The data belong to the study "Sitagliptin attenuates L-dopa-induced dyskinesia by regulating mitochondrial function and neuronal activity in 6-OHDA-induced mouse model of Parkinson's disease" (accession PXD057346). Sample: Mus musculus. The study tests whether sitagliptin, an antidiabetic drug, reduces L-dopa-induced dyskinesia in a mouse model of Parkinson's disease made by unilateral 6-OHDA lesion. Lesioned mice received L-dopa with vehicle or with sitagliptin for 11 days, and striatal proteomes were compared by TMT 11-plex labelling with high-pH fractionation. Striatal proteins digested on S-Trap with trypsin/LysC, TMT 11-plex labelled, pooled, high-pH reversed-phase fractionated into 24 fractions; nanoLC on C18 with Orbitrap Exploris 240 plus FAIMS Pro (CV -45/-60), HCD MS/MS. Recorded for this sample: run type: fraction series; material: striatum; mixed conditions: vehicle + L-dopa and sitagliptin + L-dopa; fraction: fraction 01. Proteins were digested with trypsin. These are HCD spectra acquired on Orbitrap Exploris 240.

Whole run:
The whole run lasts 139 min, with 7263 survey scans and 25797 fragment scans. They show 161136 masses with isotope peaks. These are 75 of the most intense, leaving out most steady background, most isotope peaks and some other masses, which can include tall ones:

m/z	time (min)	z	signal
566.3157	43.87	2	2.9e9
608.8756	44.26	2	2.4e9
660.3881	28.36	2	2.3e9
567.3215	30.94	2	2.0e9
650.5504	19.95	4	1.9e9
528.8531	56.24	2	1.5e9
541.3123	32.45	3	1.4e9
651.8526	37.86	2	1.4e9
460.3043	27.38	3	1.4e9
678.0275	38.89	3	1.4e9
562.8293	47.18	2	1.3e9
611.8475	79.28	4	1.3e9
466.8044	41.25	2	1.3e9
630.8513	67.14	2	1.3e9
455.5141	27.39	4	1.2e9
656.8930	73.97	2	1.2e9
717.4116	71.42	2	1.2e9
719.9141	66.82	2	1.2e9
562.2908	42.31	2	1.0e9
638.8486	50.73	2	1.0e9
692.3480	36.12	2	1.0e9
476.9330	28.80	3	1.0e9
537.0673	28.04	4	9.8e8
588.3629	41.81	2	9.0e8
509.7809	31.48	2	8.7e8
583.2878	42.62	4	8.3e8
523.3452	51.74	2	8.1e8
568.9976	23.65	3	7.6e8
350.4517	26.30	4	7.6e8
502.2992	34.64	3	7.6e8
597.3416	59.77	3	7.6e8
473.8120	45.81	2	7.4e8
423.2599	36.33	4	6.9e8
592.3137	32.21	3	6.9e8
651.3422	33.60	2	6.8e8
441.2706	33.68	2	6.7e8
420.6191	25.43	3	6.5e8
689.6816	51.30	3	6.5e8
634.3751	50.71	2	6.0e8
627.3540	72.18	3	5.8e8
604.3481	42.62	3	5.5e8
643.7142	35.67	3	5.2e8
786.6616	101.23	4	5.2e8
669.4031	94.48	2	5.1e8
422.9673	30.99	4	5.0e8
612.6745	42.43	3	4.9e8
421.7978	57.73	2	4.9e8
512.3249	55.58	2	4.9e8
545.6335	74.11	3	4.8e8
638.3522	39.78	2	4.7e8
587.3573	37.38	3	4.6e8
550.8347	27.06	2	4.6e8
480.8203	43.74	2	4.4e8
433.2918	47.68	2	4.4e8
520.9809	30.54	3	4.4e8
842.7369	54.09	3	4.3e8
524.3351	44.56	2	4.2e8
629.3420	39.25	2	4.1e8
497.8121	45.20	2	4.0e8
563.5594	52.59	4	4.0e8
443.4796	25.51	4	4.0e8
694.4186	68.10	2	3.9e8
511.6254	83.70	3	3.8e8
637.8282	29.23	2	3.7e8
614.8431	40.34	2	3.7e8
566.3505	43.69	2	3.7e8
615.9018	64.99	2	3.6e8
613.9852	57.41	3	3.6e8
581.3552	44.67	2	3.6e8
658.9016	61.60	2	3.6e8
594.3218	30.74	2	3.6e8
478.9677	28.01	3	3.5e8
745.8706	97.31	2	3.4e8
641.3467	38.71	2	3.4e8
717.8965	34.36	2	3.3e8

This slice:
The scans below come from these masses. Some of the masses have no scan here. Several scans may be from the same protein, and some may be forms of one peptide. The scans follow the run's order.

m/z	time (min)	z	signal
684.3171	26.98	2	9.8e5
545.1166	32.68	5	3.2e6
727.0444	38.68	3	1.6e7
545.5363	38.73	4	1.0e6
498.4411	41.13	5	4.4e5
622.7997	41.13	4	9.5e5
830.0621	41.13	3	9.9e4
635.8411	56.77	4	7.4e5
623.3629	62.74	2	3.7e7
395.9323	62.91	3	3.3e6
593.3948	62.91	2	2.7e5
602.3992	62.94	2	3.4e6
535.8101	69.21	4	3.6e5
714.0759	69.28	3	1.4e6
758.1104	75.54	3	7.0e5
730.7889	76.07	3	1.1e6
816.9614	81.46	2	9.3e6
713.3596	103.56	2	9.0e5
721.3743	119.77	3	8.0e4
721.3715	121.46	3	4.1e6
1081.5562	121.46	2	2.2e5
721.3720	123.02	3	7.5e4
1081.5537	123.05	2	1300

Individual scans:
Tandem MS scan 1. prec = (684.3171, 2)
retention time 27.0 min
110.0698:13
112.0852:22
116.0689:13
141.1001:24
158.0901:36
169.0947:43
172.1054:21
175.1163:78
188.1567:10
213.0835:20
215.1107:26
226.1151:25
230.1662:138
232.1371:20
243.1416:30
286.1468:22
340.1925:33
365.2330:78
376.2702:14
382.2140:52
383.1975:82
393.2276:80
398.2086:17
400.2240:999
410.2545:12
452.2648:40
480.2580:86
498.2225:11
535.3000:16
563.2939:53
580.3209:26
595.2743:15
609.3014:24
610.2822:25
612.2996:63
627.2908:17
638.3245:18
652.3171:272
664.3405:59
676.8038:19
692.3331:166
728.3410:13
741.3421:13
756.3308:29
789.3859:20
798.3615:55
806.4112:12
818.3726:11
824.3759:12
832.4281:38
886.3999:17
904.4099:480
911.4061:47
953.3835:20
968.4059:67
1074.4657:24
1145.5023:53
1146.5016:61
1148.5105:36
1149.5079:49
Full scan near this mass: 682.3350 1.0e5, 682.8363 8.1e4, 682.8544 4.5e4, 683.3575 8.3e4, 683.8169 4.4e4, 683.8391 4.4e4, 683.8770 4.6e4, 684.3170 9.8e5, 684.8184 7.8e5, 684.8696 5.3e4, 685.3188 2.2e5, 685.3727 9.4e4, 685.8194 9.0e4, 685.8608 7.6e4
Labelled peaks:
175.1163	y1 +R
232.1371	y2 +G
400.2240	y4 +PA
612.2996	y6 +PD
741.3421	y7 +E
393.2276	b1 +[TMT6plex]-Y
480.2580	b2 +S
627.2908	b3 +M[Oxidation]
756.3308	b4 +E
968.4059	b6 +PD
158.0901	y1-NH3
215.1107	y2-NH3
286.1468	y3-NH3
382.2140	y4-H2O
383.1975	y4-NH3
498.2225	y5-NH3
595.2743	y6-NH3
824.3759	y8-CH4SO
911.4061	y9-CH4SO
563.2939	b3-CH4SO
692.3331	b4-CH4SO
789.3859	b5-CH4SO
904.4099	b6-CH4SO
365.2330	a1
452.2648	a2
728.3410	a4
652.3171	precursor-CH4SO++
141.1001	int PA-CO
169.0947	int PA
213.0835	int PD
226.1151	int PAG
112.0852	imm R-NH3
230.1662	tag ion
Candidate sequences:
1. [TMT6plex]-YSM[Oxidation]EPDPAGR - 0.99

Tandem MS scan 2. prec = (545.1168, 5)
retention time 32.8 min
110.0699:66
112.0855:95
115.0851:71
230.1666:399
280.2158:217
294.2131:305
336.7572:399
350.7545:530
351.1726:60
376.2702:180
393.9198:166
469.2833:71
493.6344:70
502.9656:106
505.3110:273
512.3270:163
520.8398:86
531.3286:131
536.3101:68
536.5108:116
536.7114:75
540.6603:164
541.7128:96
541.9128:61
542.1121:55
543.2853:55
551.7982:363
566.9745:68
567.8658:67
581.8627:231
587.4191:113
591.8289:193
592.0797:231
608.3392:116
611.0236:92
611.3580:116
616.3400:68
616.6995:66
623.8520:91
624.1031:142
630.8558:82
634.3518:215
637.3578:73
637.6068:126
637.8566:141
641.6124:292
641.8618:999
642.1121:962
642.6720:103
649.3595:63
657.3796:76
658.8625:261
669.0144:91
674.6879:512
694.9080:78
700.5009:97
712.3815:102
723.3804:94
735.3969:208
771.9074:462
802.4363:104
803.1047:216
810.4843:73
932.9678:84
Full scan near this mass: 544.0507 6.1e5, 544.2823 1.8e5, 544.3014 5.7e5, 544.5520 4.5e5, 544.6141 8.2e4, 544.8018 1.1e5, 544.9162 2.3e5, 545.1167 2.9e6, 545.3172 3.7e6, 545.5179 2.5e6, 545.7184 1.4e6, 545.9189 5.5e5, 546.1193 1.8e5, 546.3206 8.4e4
Labelled peaks:
376.2702	y1 +K[TMT6plex]
505.3110	y2 +E
634.3518	y3 +E
735.3969	y4 +T
551.7982	y7++ +PNR
608.3392	y8++ +L
658.8625	y9++ +T
723.3804	y10++ +E
771.9074	y11++ +P
566.9745	y12+++ +R
674.6879	y15+++ +PPE
712.3815	y16+++ +I
587.4191	b1 +[TMT6plex]-K[TMT6plex]
294.2131	b1++
700.5009	b2 +I
350.7545	b2++
512.3270	b5++ +PPE
393.9198	b6+++ +R
469.2833	b8+++ +PE
502.9656	b9+++ +T
810.4843	b10++ +L
540.6603	b10+++
611.0236	b12+++ +PN
616.3400	y3-H2O
543.2853	y7-NH3++
581.8627	b6-NH3++
694.9080	b8-NH3++
541.7128	precursor-NH3^5
112.0855	imm R-NH3
230.1666	tag ion
541.9128	precursor-NH3^5 isotope
542.1121	precursor-NH3^5 2nd isotope
611.3580	b12+++ isotope
Candidate sequences:
1. [TMT6plex]-K[TMT6plex]IPPERPETLPNRTEEK[TMT6plex] - 0.99

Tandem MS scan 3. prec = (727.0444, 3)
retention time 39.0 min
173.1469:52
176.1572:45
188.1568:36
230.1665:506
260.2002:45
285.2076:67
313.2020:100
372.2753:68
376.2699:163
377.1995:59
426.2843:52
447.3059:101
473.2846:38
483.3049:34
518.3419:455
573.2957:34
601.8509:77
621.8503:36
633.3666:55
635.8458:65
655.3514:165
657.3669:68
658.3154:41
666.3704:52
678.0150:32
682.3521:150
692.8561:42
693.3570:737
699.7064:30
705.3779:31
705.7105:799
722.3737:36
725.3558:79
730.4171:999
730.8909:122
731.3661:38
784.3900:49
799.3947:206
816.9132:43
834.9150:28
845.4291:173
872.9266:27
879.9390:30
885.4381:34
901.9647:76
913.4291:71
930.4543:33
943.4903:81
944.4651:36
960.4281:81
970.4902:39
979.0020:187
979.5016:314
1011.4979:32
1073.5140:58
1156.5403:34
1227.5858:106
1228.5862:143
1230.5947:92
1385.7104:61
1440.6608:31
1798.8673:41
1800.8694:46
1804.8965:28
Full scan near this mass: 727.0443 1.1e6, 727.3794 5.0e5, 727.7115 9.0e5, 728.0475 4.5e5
Labelled peaks:
376.2699	y1 +K[TMT6plex]
447.3059	y2 +A
518.3419	y3 +A
633.3666	y4 +D
730.4171	y5 +P
601.8509	y7++ +K[TMT6plex]D
666.3704	y8++ +E
730.8909	y9++ +E
816.9132	y11++ +GD
845.4291	y12++ +G
901.9647	y13++ +L
377.1995	b1 +[TMT6plex]-M[Oxidation]
725.3558	b9++
657.3669	y8-H2O++
722.3737	y9-NH3++
426.2843	b2-CH4SO
483.3049	b3-CH4SO
655.3514	b5-CH4SO
784.3900	b6-CH4SO
913.4291	b7-CH4SO
1385.7104	b9-CH4SO
705.7105	precursor-CH4SO+++
731.3661	int DEEK[TMT6plex]
230.1665	tag ion
Candidate sequences:
1. [TMT6plex]-M[Oxidation]LGGDEEK[TMT6plex]DPDAAK[TMT6plex] - 0.99

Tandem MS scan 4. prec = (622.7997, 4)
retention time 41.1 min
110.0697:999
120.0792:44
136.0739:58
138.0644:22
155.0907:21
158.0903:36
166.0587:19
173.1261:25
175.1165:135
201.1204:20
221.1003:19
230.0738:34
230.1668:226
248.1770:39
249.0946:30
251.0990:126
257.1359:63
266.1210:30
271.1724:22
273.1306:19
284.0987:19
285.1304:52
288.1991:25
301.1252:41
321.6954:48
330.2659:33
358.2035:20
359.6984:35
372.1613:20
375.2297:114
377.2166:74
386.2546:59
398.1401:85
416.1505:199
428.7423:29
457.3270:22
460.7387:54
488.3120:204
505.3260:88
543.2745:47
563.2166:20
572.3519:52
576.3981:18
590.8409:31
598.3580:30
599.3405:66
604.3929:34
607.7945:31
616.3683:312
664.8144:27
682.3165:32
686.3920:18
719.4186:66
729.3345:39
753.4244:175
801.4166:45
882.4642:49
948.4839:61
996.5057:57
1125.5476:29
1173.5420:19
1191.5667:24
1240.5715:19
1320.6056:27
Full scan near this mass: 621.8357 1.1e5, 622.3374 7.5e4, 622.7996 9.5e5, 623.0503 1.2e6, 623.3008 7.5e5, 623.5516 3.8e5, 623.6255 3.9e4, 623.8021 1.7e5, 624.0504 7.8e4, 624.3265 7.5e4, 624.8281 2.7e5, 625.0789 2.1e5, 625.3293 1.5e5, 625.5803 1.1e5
Labelled peaks:
175.1165	y1 +R
288.1991	y2 +L
375.2297	y3 +S
488.3120	y4 +L
616.3683	y5 +Q
753.4244	y6 +H
377.2166	y6++
882.4642	y7 +E
996.5057	y8 +N
1125.5476	y9 +E
1240.5715	y10 +D
416.1505	b3 +DYH
563.2166	b4 +F
460.7387	b5++ +K[TMT6plex]
682.3165	b9++
158.0903	y1-NH3
271.1724	y2-NH3
358.2035	y3-NH3
598.3580	y5-H2O
599.3405	y5-NH3
398.1401	b3-H2O
251.0990	a2
173.1261	int LS-CO
201.1204	int LS
230.0738	int DN
257.1359	int HF-CO
266.1210	int HQ
273.1306	int YH-CO
285.1304	int HF
301.1252	int YH
457.3270	int K[TMT6plex]V
505.3260	int FK[TMT6plex]
572.3519	int K[TMT6plex]VD
604.3929	int FK[TMT6plex]V
686.3920	int K[TMT6plex]VDN
719.4186	int FK[TMT6plex]VD
110.0697	imm H
120.0792	imm F
136.0739	imm Y
230.1668	tag ion
Candidate sequences:
1. DYHFK[TMT6plex]VDNDENEHQLSLR - 0.99

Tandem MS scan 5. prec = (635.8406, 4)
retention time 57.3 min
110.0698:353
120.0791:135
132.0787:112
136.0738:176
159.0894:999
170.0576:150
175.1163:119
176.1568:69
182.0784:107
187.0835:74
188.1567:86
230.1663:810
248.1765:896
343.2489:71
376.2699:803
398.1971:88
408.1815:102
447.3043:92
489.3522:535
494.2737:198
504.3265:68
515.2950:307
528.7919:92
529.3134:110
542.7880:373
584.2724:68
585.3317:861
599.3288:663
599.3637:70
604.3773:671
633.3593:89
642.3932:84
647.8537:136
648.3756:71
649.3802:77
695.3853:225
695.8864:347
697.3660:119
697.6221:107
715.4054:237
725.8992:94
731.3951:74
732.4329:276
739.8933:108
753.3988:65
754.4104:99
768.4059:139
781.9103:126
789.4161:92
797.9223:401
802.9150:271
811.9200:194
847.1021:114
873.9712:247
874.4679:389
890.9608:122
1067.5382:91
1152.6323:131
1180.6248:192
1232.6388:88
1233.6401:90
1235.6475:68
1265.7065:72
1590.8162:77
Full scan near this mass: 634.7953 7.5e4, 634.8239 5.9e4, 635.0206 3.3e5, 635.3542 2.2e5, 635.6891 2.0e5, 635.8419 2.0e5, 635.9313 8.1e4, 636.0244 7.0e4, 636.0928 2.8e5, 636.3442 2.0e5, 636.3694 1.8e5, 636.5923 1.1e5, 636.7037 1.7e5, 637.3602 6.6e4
Labelled peaks:
376.2699	y1 +K[TMT6plex]
489.3522	y2 +L
604.3773	y3 +D
732.4329	y4 +Q
542.7880	b10++
599.3288	b11++ +L
647.8537	b12++ +P
739.8933	b14++ +PS
768.4059	b15++ +G
811.9200	b16++ +S
715.4054	y4-NH3
494.2737	y6-H2O++
1067.5382	b10-NH3
1180.6248	b11-NH3
802.9150	b16-H2O++
159.0894	imm W
230.1663	tag ion
Candidate sequences:
1. RSENRVVVSGLPPSGSWQDLK[TMT6plex] - 0.99

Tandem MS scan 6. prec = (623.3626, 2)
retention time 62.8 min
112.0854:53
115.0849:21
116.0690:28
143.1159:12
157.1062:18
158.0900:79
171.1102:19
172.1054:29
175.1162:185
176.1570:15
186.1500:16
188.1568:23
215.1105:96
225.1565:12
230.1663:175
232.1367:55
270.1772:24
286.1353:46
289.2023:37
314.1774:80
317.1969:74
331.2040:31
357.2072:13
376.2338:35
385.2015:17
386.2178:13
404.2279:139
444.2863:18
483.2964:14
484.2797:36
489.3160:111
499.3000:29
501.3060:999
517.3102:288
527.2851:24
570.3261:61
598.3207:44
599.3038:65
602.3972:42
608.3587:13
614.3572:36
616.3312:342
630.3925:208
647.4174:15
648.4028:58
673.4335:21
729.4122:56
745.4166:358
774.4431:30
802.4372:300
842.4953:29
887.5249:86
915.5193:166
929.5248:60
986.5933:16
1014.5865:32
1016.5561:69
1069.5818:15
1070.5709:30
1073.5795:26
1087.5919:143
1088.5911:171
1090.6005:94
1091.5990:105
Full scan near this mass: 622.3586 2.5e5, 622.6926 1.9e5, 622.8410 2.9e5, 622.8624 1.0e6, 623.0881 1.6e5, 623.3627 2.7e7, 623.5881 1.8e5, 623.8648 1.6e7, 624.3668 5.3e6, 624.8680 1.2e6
Labelled peaks:
175.1162	y1 +R
232.1367	y2 +G
331.2040	y3 +V
444.2863	y4 +L
501.3060	y5 +G
616.3312	y6 +N[Deamidated]
729.4122	y7 +I
842.4953	y8 +L
929.5248	y9 +S
317.1969	b1 +[TMT6plex]-S
404.2279	b2 +S
517.3102	b3 +L
630.3925	b4 +I
745.4166	b5 +N[Deamidated]
802.4372	b6 +G
915.5193	b7 +L
1014.5865	b8 +V
157.1062	y1-H2O
158.0900	y1-NH3
215.1105	y2-NH3
314.1774	y3-NH3
484.2797	y5-NH3
599.3038	y6-NH3
386.2178	b2-H2O
499.3000	b3-H2O
289.2023	a1
376.2338	a2
489.3160	a3
602.3972	a4
774.4431	a6
887.5249	a7
986.5933	a8
614.3572	precursor-H2O++
143.1159	int GL-CO
171.1102	int GL
270.1772	int GLV
286.1353	int IN[Deamidated]G
385.2015	int N[Deamidated]GLV
112.0854	imm R-NH3
230.1663	tag ion
Candidate sequences:
1. [TMT6plex]-SSLIN[Deamidated]GLVGR - 0.99

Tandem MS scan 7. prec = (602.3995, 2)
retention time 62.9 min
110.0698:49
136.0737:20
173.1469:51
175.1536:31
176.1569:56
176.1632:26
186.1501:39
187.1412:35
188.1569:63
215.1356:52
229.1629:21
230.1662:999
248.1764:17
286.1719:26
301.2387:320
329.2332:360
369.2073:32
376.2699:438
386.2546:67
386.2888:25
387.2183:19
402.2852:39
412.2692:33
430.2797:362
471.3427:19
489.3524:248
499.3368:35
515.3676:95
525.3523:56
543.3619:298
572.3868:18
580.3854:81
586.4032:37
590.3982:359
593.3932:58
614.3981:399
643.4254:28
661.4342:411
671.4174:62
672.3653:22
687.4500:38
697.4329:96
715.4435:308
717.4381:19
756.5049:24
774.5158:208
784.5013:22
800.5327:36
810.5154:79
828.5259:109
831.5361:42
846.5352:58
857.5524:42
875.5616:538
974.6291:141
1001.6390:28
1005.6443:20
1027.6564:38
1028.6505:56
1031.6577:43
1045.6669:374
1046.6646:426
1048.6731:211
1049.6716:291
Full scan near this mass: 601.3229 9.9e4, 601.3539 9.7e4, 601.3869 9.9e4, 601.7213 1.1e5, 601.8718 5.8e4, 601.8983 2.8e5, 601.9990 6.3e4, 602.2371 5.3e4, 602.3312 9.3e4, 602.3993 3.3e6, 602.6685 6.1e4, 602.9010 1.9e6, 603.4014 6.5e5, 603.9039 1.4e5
Labelled peaks:
376.2699	y1 +K[TMT6plex]
489.3524	y2 +L
590.3982	y3 +T
661.4342	y4 +A
774.5158	y5 +L
875.5616	y6 +T
329.2332	b1 +[TMT6plex]-V
430.2797	b2 +T
543.3619	b3 +L
614.3981	b4 +A
715.4435	b5 +T
828.5259	b6 +L
471.3427	y2-H2O
572.3868	y3-H2O
643.4254	y4-H2O
756.5049	y5-H2O
857.5524	y6-H2O
412.2692	b2-H2O
525.3523	b3-H2O
697.4329	b5-H2O
810.5154	b6-H2O
301.2387	a1
402.2852	a2
515.3676	a3
586.4032	a4
687.4500	a5
800.5327	a6
593.3932	precursor-H2O++
187.1412	int TL-CO
215.1356	int TL
286.1719	int TLA
387.2183	int TLAT
230.1662	tag ion
Candidate sequences:
1. [TMT6plex]-VTLATLK[TMT6plex] - 0.99

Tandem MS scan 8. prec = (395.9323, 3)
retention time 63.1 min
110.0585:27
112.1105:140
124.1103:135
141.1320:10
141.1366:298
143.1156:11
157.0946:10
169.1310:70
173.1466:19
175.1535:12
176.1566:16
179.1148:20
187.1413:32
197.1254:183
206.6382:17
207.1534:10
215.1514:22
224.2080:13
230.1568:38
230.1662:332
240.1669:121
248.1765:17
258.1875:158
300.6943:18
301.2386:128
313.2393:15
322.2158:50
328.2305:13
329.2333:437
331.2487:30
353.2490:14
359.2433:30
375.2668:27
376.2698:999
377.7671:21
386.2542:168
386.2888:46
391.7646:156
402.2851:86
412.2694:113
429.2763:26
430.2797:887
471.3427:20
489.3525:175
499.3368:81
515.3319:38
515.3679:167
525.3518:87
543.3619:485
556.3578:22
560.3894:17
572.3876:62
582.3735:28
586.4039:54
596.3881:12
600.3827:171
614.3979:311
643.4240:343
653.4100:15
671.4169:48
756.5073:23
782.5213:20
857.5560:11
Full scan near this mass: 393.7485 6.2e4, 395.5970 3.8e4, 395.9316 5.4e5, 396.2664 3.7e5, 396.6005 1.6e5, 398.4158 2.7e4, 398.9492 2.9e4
Relative to scan 7, this peptide measures about 18.01 Da lighter. Shared peaks include that scan's b1, b2, b3, b4, y1 and y2. Moved by the same mass: scan 7's y3 to 572.3876, y4 to 643.4240, y5 to 756.5073, y6 to 857.5560.
Labelled peaks:
376.2698	y1 +K[TMT6plex]
489.3525	y2 +L
572.3876	y3 +T[Dehydrated]
643.4240	y4 +A
322.2158	y4++
756.5073	y5 +L
857.5560	y6 +T
429.2763	y6++
329.2333	b1 +[TMT6plex]-V
430.2797	b2 +T
543.3619	b3 +L
614.3979	b4 +A
359.2433	y1-NH3
471.3427	y2-H2O
412.2694	b2-H2O
525.3518	b3-H2O
596.3881	b4-H2O
301.2386	a1
402.2851	a2
515.3679	a3
586.4039	a4
169.1310	int T[Dehydrated]L-CO
179.1148	int T[Dehydrated]L-H2O
197.1254	int T[Dehydrated]L
230.1662	tag ion
Candidate sequences:
1. [TMT6plex]-VTLAT[Dehydrated]LK[TMT6plex] - 0.90

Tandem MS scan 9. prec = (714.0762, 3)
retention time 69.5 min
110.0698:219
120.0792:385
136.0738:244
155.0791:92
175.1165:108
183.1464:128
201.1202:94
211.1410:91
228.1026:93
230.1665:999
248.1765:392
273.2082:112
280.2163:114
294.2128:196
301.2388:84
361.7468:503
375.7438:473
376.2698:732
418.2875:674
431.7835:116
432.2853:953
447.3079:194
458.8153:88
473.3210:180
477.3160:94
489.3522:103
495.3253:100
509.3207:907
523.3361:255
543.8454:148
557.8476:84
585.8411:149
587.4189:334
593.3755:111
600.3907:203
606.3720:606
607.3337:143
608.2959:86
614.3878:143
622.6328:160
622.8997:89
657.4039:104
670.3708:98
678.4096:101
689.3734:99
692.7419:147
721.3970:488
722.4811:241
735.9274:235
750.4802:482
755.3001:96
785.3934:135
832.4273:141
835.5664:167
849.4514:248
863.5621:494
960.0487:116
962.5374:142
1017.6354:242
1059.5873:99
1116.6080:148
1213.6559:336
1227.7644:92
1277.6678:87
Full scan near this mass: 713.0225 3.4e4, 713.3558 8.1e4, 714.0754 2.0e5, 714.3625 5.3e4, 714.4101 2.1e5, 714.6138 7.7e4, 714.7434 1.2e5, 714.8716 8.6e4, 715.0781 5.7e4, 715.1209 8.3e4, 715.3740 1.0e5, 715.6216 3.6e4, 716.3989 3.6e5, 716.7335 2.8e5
Labelled peaks:
376.2698	y1 +K[TMT6plex]
523.3361	y2 +F
670.3708	y3 +M[Oxidation]
785.3934	y4 +D
1277.6678	y9
587.4189	b1 +[TMT6plex]-K[TMT6plex]
294.2128	b1++
750.4802	b2 +Y
375.7438	b2++
863.5621	b3 +L
432.2853	b3++
1017.6354	b5 +PG
509.3207	b5++
557.8476	b6++ +P
1227.7644	b7 +L
614.3878	b7++
678.4096	b8++ +Q
735.9274	b9++ +D
606.3720	y3-CH4SO
721.3970	y4-CH4SO
849.4514	y5-CH4SO
962.5374	y6-CH4SO
1059.5873	y7-CH4SO
1116.6080	y8-CH4SO
1213.6559	y9-CH4SO
722.4811	a2
835.5664	a3
692.7419	precursor-CH4SO+++
155.0791	int PG
183.1464	int LP-CO
211.1410	int LP
608.2959	int PGPLQD
120.0792	imm F
136.0738	imm Y
230.1665	tag ion
Candidate sequences:
1. [TMT6plex]-K[TMT6plex]YLPGPLQDM[Oxidation]FK[TMT6plex] - 0.99

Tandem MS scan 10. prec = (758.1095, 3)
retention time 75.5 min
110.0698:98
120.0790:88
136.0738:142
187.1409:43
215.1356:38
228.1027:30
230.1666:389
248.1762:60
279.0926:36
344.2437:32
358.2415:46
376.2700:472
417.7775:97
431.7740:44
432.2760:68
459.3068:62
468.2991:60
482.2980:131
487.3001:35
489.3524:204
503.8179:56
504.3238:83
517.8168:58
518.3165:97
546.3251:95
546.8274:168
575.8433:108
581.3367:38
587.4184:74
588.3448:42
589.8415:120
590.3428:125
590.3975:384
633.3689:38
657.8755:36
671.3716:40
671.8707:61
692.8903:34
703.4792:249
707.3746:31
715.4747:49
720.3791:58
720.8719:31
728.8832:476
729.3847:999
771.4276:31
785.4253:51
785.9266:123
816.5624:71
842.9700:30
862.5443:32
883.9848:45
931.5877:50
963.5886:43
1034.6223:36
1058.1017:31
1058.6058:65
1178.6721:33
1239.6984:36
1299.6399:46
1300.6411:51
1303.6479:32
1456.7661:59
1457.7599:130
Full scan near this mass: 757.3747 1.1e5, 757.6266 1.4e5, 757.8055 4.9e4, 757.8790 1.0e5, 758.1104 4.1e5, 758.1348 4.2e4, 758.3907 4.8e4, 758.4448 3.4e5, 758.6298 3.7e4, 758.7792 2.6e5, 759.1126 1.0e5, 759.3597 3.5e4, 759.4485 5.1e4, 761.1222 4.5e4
Labelled peaks:
376.2700	y1 +K[TMT6plex]
489.3524	y2 +I
590.3975	y3 +T
703.4792	y4 +L
816.5624	y5 +I
931.5877	y6 +D
587.4184	b1 +[TMT6plex]-K[TMT6plex]
715.4747	b2 +Q
358.2415	b2++
862.5443	b3 +F
431.7740	b3++
963.5886	b4 +T
482.2980	b4++
1034.6223	b5 +A
517.8168	b5++
546.3251	b6++ +G
1178.6721	b7 +S
589.8415	b7++
671.3716	b8++ +Y
1456.7661	b9 +D
728.8832	b9++
785.4253	b10++ +I
187.1409	int LT-CO
215.1356	int LT
279.0926	int YD
120.0790	imm F
136.0738	imm Y
230.1666	tag ion
590.3428	b7++ isotope
671.8707	b8++ isotope
Candidate sequences:
1. [TMT6plex]-K[TMT6plex]QFTAGSYDILTIK[TMT6plex] - 0.99

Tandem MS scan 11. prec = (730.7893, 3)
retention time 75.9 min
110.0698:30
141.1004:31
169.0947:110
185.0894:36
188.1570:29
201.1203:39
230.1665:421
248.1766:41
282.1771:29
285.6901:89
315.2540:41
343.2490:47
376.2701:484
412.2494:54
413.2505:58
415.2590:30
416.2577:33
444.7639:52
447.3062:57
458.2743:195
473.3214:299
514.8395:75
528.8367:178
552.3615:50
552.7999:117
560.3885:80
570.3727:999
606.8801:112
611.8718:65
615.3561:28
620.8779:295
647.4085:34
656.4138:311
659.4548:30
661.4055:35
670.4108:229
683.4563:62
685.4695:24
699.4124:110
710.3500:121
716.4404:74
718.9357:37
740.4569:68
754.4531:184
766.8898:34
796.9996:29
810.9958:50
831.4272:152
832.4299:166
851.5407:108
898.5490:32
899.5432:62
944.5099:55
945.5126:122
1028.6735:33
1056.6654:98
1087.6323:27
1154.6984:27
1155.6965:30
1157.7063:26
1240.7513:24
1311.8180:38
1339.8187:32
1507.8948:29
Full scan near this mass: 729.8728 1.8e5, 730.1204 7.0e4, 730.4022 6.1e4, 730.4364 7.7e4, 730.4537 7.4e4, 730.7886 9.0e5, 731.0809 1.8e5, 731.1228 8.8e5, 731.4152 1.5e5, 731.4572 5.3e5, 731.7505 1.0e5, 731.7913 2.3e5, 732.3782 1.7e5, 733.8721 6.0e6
Labelled peaks:
376.2701	y1 +K[TMT6plex]
473.3214	y2 +P
570.3727	y3 +P
285.6901	y3++
683.4563	y4 +I
851.5407	y6 +PA
343.2490	b1 +[TMT6plex]-L
458.2743	b2 +D
699.4124	b4 +LQ
1056.6654	b5 +K[TMT6plex]
528.8367	b5++
1240.7513	b7 +PS
620.8779	b7++
1339.8187	b8 +V
670.4108	b8++
718.9357	b9++ +P
1507.8948	b10 +A
754.4531	b10++
810.9958	b11++ +I
552.3615	y3-H2O
611.8718	b7-H2O++
661.4055	b8-H2O++
315.2540	a1
1028.6735	a5
1311.8180	a8
141.1004	int PA-CO
169.0947	int PA
185.0894	int PS
282.1771	int PAI
230.1665	tag ion
Candidate sequences:
1. [TMT6plex]-LDLQK[TMT6plex]PSVPAIPPK[TMT6plex] - 0.99

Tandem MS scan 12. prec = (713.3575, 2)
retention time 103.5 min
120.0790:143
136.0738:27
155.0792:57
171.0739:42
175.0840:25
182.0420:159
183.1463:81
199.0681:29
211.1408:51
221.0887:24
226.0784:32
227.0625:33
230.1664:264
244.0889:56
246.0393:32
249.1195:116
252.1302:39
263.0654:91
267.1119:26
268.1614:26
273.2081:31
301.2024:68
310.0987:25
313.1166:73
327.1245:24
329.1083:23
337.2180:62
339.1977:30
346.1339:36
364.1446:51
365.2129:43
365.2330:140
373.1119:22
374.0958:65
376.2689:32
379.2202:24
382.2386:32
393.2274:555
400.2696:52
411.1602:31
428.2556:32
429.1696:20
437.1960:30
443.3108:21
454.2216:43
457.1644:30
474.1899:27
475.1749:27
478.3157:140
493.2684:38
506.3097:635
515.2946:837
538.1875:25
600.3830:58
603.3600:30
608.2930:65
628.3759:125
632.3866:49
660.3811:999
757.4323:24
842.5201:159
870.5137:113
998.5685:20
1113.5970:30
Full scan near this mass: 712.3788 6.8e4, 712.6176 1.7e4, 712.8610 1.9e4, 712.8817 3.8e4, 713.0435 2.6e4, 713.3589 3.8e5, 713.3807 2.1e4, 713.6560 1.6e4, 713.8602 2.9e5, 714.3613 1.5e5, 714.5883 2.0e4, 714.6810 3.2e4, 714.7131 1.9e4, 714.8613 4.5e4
Labelled peaks:
313.1166	y2 +M[Oxidation]F
393.2274	b1 +[TMT6plex]-Y
506.3097	b2 +L
603.3600	b3 +P
660.3811	b4 +G
757.4323	b5 +P
870.5137	b6 +L
998.5685	b7 +Q
1113.5970	b8 +D
249.1195	y2-CH4SO
364.1446	y3-CH4SO
538.1875	y4-H2O
365.2330	a1
478.3157	a2
632.3866	a4
842.5201	a6
155.0792	int PG
183.1463	int LP-CO
211.1408	int LP
244.0889	int QD
252.1302	int PGP
263.0654	int DM[Oxidation]
268.1614	int LPG
339.1977	int PLQ
365.2129	int LPGP
454.2216	int PLQD
493.2684	int PGPLQ
608.2930	int PGPLQD
120.0790	imm F
136.0738	imm Y
230.1664	tag ion
Candidate sequences:
1. [TMT6plex]-YLPGPLQDM[Oxidation]F - 0.99

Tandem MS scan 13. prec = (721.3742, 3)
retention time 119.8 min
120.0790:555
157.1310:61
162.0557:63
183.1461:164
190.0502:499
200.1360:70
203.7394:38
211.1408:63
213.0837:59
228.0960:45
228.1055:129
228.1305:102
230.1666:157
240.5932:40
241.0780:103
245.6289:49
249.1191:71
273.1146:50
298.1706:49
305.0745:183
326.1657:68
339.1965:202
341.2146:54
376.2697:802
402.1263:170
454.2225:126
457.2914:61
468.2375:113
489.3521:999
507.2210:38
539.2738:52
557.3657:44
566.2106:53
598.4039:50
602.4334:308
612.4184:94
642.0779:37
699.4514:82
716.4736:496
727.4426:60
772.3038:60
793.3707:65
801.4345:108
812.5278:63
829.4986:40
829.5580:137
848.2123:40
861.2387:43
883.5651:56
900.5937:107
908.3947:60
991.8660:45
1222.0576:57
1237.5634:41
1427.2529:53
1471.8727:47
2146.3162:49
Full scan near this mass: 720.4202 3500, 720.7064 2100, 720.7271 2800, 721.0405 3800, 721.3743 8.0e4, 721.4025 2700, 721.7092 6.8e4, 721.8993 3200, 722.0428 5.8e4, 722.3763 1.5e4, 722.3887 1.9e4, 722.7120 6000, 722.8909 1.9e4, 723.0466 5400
Labelled peaks:
376.2697	y1 +K[TMT6plex]
489.3521	y2 +L
602.4334	y3 +L
716.4736	y4 +N
829.5580	y5 +L
900.5937	y6 +A
190.0502	b1 +[Acetyl]-M[Oxidation]
305.0745	b2 +D
402.1263	b3 +P
772.3038	b6 +LQE
699.4514	y4-NH3
812.5278	y5-NH3
883.5651	y6-NH3
241.0780	b2-CH4SO
162.0557	a1
183.1461	int PL-CO
200.1360	int LN-CO
211.1408	int PL
213.0837	int DP
228.1305	int LN
249.1191	int TF
273.1146	int NGT
326.1657	int DPL
339.1965	int PLQ
341.2146	int LNL
454.2225	int DPLQ
468.2375	int PLQE
539.2738	int PLQEA
120.0790	imm F
230.1666	tag ion
Candidate sequences:
1. [Acetyl]-M[Oxidation]DPLQEANGTFALNLLK[TMT6plex] - 0.99

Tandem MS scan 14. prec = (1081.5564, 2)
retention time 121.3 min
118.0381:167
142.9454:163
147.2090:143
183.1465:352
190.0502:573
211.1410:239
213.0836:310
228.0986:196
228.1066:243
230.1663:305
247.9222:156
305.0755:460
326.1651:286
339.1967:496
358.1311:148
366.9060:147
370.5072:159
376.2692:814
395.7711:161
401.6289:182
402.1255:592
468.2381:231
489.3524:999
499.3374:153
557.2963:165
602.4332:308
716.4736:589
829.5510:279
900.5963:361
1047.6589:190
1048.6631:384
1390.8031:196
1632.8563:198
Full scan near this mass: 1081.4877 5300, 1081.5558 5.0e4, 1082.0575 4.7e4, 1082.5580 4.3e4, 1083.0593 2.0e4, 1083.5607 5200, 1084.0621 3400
Same neutral mass as scan 13, at another charge, but 2 min later. Shared peaks include that scan's b2, b3, y1, y2, y3, y4, y5 and y6.
Labelled peaks:
376.2692	y1 +K[TMT6plex]
489.3524	y2 +L
602.4332	y3 +L
716.4736	y4 +N
829.5510	y5 +L
900.5963	y6 +A
1047.6589	y7 +F
1390.8031	y11
190.0502	b1 +[Acetyl]-M[Oxidation]
305.0755	b2 +D
402.1255	b3 +P
183.1465	int PL-CO
211.1410	int PL
213.0836	int DP
326.1651	int DPL
339.1967	int PLQ
468.2381	int PLQE
230.1663	tag ion
Candidate sequences:
1. [Acetyl]-M[Oxidation]DPLQEANGTFALNLLK[TMT6plex] - 0.99

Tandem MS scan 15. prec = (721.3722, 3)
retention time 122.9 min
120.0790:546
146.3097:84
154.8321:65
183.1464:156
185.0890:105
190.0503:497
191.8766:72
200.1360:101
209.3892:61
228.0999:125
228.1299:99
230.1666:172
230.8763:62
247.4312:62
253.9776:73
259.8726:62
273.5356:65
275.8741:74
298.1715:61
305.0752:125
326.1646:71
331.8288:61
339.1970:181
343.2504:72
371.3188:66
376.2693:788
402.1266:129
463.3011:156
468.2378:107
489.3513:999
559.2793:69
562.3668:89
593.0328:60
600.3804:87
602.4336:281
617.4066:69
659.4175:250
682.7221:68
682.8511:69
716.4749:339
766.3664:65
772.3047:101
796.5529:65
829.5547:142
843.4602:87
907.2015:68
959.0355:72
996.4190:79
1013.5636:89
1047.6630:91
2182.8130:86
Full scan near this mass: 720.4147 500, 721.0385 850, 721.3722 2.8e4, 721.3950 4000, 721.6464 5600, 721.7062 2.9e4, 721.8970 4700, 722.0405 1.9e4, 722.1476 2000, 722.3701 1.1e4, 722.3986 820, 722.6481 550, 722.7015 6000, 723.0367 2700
Same neutral mass as scan 14, in a different charge state, but 2 min later. Shared peaks include that scan's b2, b3, y1, y2, y3, y4, y5 and y7.
Labelled peaks:
376.2693	y1 +K[TMT6plex]
489.3513	y2 +L
602.4336	y3 +L
716.4749	y4 +N
829.5547	y5 +L
1047.6630	y7 +FA
190.0503	b1 +[Acetyl]-M[Oxidation]
305.0752	b2 +D
402.1266	b3 +P
772.3047	b6 +LQE
200.1360	int LN-CO
228.1299	int LN
326.1646	int DPL
339.1970	int PLQ
468.2378	int PLQE
120.0790	imm F
230.1666	tag ion
Candidate sequences:
1. [Acetyl]-M[Oxidation]DPLQEANGTFALNLLK[TMT6plex] - 0.99

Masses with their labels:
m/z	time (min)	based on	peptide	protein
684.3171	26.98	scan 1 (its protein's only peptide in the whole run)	[TMT6plex]-YSM[Oxidation]EPDPAGR	Gabbr2 (rests on one peptide)
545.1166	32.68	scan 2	[TMT6plex]-K[TMT6plex]IPPERPETLPNRTEEK[TMT6plex]	Sh3kbp1
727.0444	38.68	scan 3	[TMT6plex]-M[Oxidation]LGGDEEK[TMT6plex]DPDAAK[TMT6plex]	Cplx1
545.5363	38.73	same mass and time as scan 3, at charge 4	[TMT6plex]-M[Oxidation]LGGDEEK[TMT6plex]DPDAAK[TMT6plex]	Cplx1
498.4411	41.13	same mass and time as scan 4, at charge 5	DYHFK[TMT6plex]VDNDENEHQLSLR	Npm1
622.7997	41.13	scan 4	DYHFK[TMT6plex]VDNDENEHQLSLR	Npm1
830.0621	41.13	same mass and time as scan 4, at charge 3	DYHFK[TMT6plex]VDNDENEHQLSLR	Npm1
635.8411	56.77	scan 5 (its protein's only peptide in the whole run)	RSENRVVVSGLPPSGSWQDLK[TMT6plex]	Srsf1 (rests on one peptide)
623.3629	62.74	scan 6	[TMT6plex]-SSLIN[Deamidated]GLVGR	Gnl1
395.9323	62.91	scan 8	[TMT6plex]-VTLAT[Dehydrated]LK[TMT6plex]	Npm1
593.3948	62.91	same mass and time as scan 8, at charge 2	[TMT6plex]-VTLAT[Dehydrated]LK[TMT6plex]	Npm1
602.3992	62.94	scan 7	[TMT6plex]-VTLATLK[TMT6plex]	Npm1
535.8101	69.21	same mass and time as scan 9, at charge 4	[TMT6plex]-K[TMT6plex]YLPGPLQDM[Oxidation]FK[TMT6plex]	Cplx1 (or a close relative)
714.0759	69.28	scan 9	[TMT6plex]-K[TMT6plex]YLPGPLQDM[Oxidation]FK[TMT6plex]	Cplx1 (or a close relative)
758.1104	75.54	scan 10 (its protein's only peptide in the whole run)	[TMT6plex]-K[TMT6plex]QFTAGSYDILTIK[TMT6plex]	Fat3 (rests on one peptide)
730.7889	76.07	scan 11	[TMT6plex]-LDLQK[TMT6plex]PSVPAIPPK[TMT6plex]	Sh3kbp1
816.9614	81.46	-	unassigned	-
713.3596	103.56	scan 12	[TMT6plex]-YLPGPLQDM[Oxidation]F	Cplx1 (or a close relative)
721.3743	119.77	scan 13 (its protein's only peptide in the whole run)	[Acetyl]-M[Oxidation]DPLQEANGTFALNLLK[TMT6plex]	Serpinb6 (rests on one peptide)
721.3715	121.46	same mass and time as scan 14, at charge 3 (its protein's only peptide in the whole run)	[Acetyl]-M[Oxidation]DPLQEANGTFALNLLK[TMT6plex]	Serpinb6 (rests on one peptide)
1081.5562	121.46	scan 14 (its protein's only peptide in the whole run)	[Acetyl]-M[Oxidation]DPLQEANGTFALNLLK[TMT6plex]	Serpinb6 (rests on one peptide)
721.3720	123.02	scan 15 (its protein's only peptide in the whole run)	[Acetyl]-M[Oxidation]DPLQEANGTFALNLLK[TMT6plex]	Serpinb6 (rests on one peptide)
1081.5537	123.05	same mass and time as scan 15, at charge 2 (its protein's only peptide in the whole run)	[Acetyl]-M[Oxidation]DPLQEANGTFALNLLK[TMT6plex]	Serpinb6 (rests on one peptide)

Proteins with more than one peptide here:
- Scans 2 and 11: 2 peptides of SH3 domain-containing kinase-binding protein 1 (Sh3kbp1, Q8R550). These scans cover residues 407-423 and 432-445 of its 709 residues.
- Scans 3, 9 and 12: 3 peptides of Complexin-1 (Cplx1, P63040). These scans cover residues 19-32 and 122-133 of its 134 residues. 2 of the peptides could also come from a close relative.
- Scans 4, 7 and 8: 2 peptides of Nucleophosmin (Npm1, Q61937). These scans cover residues 28-45 and 74-80 of its 292 residues.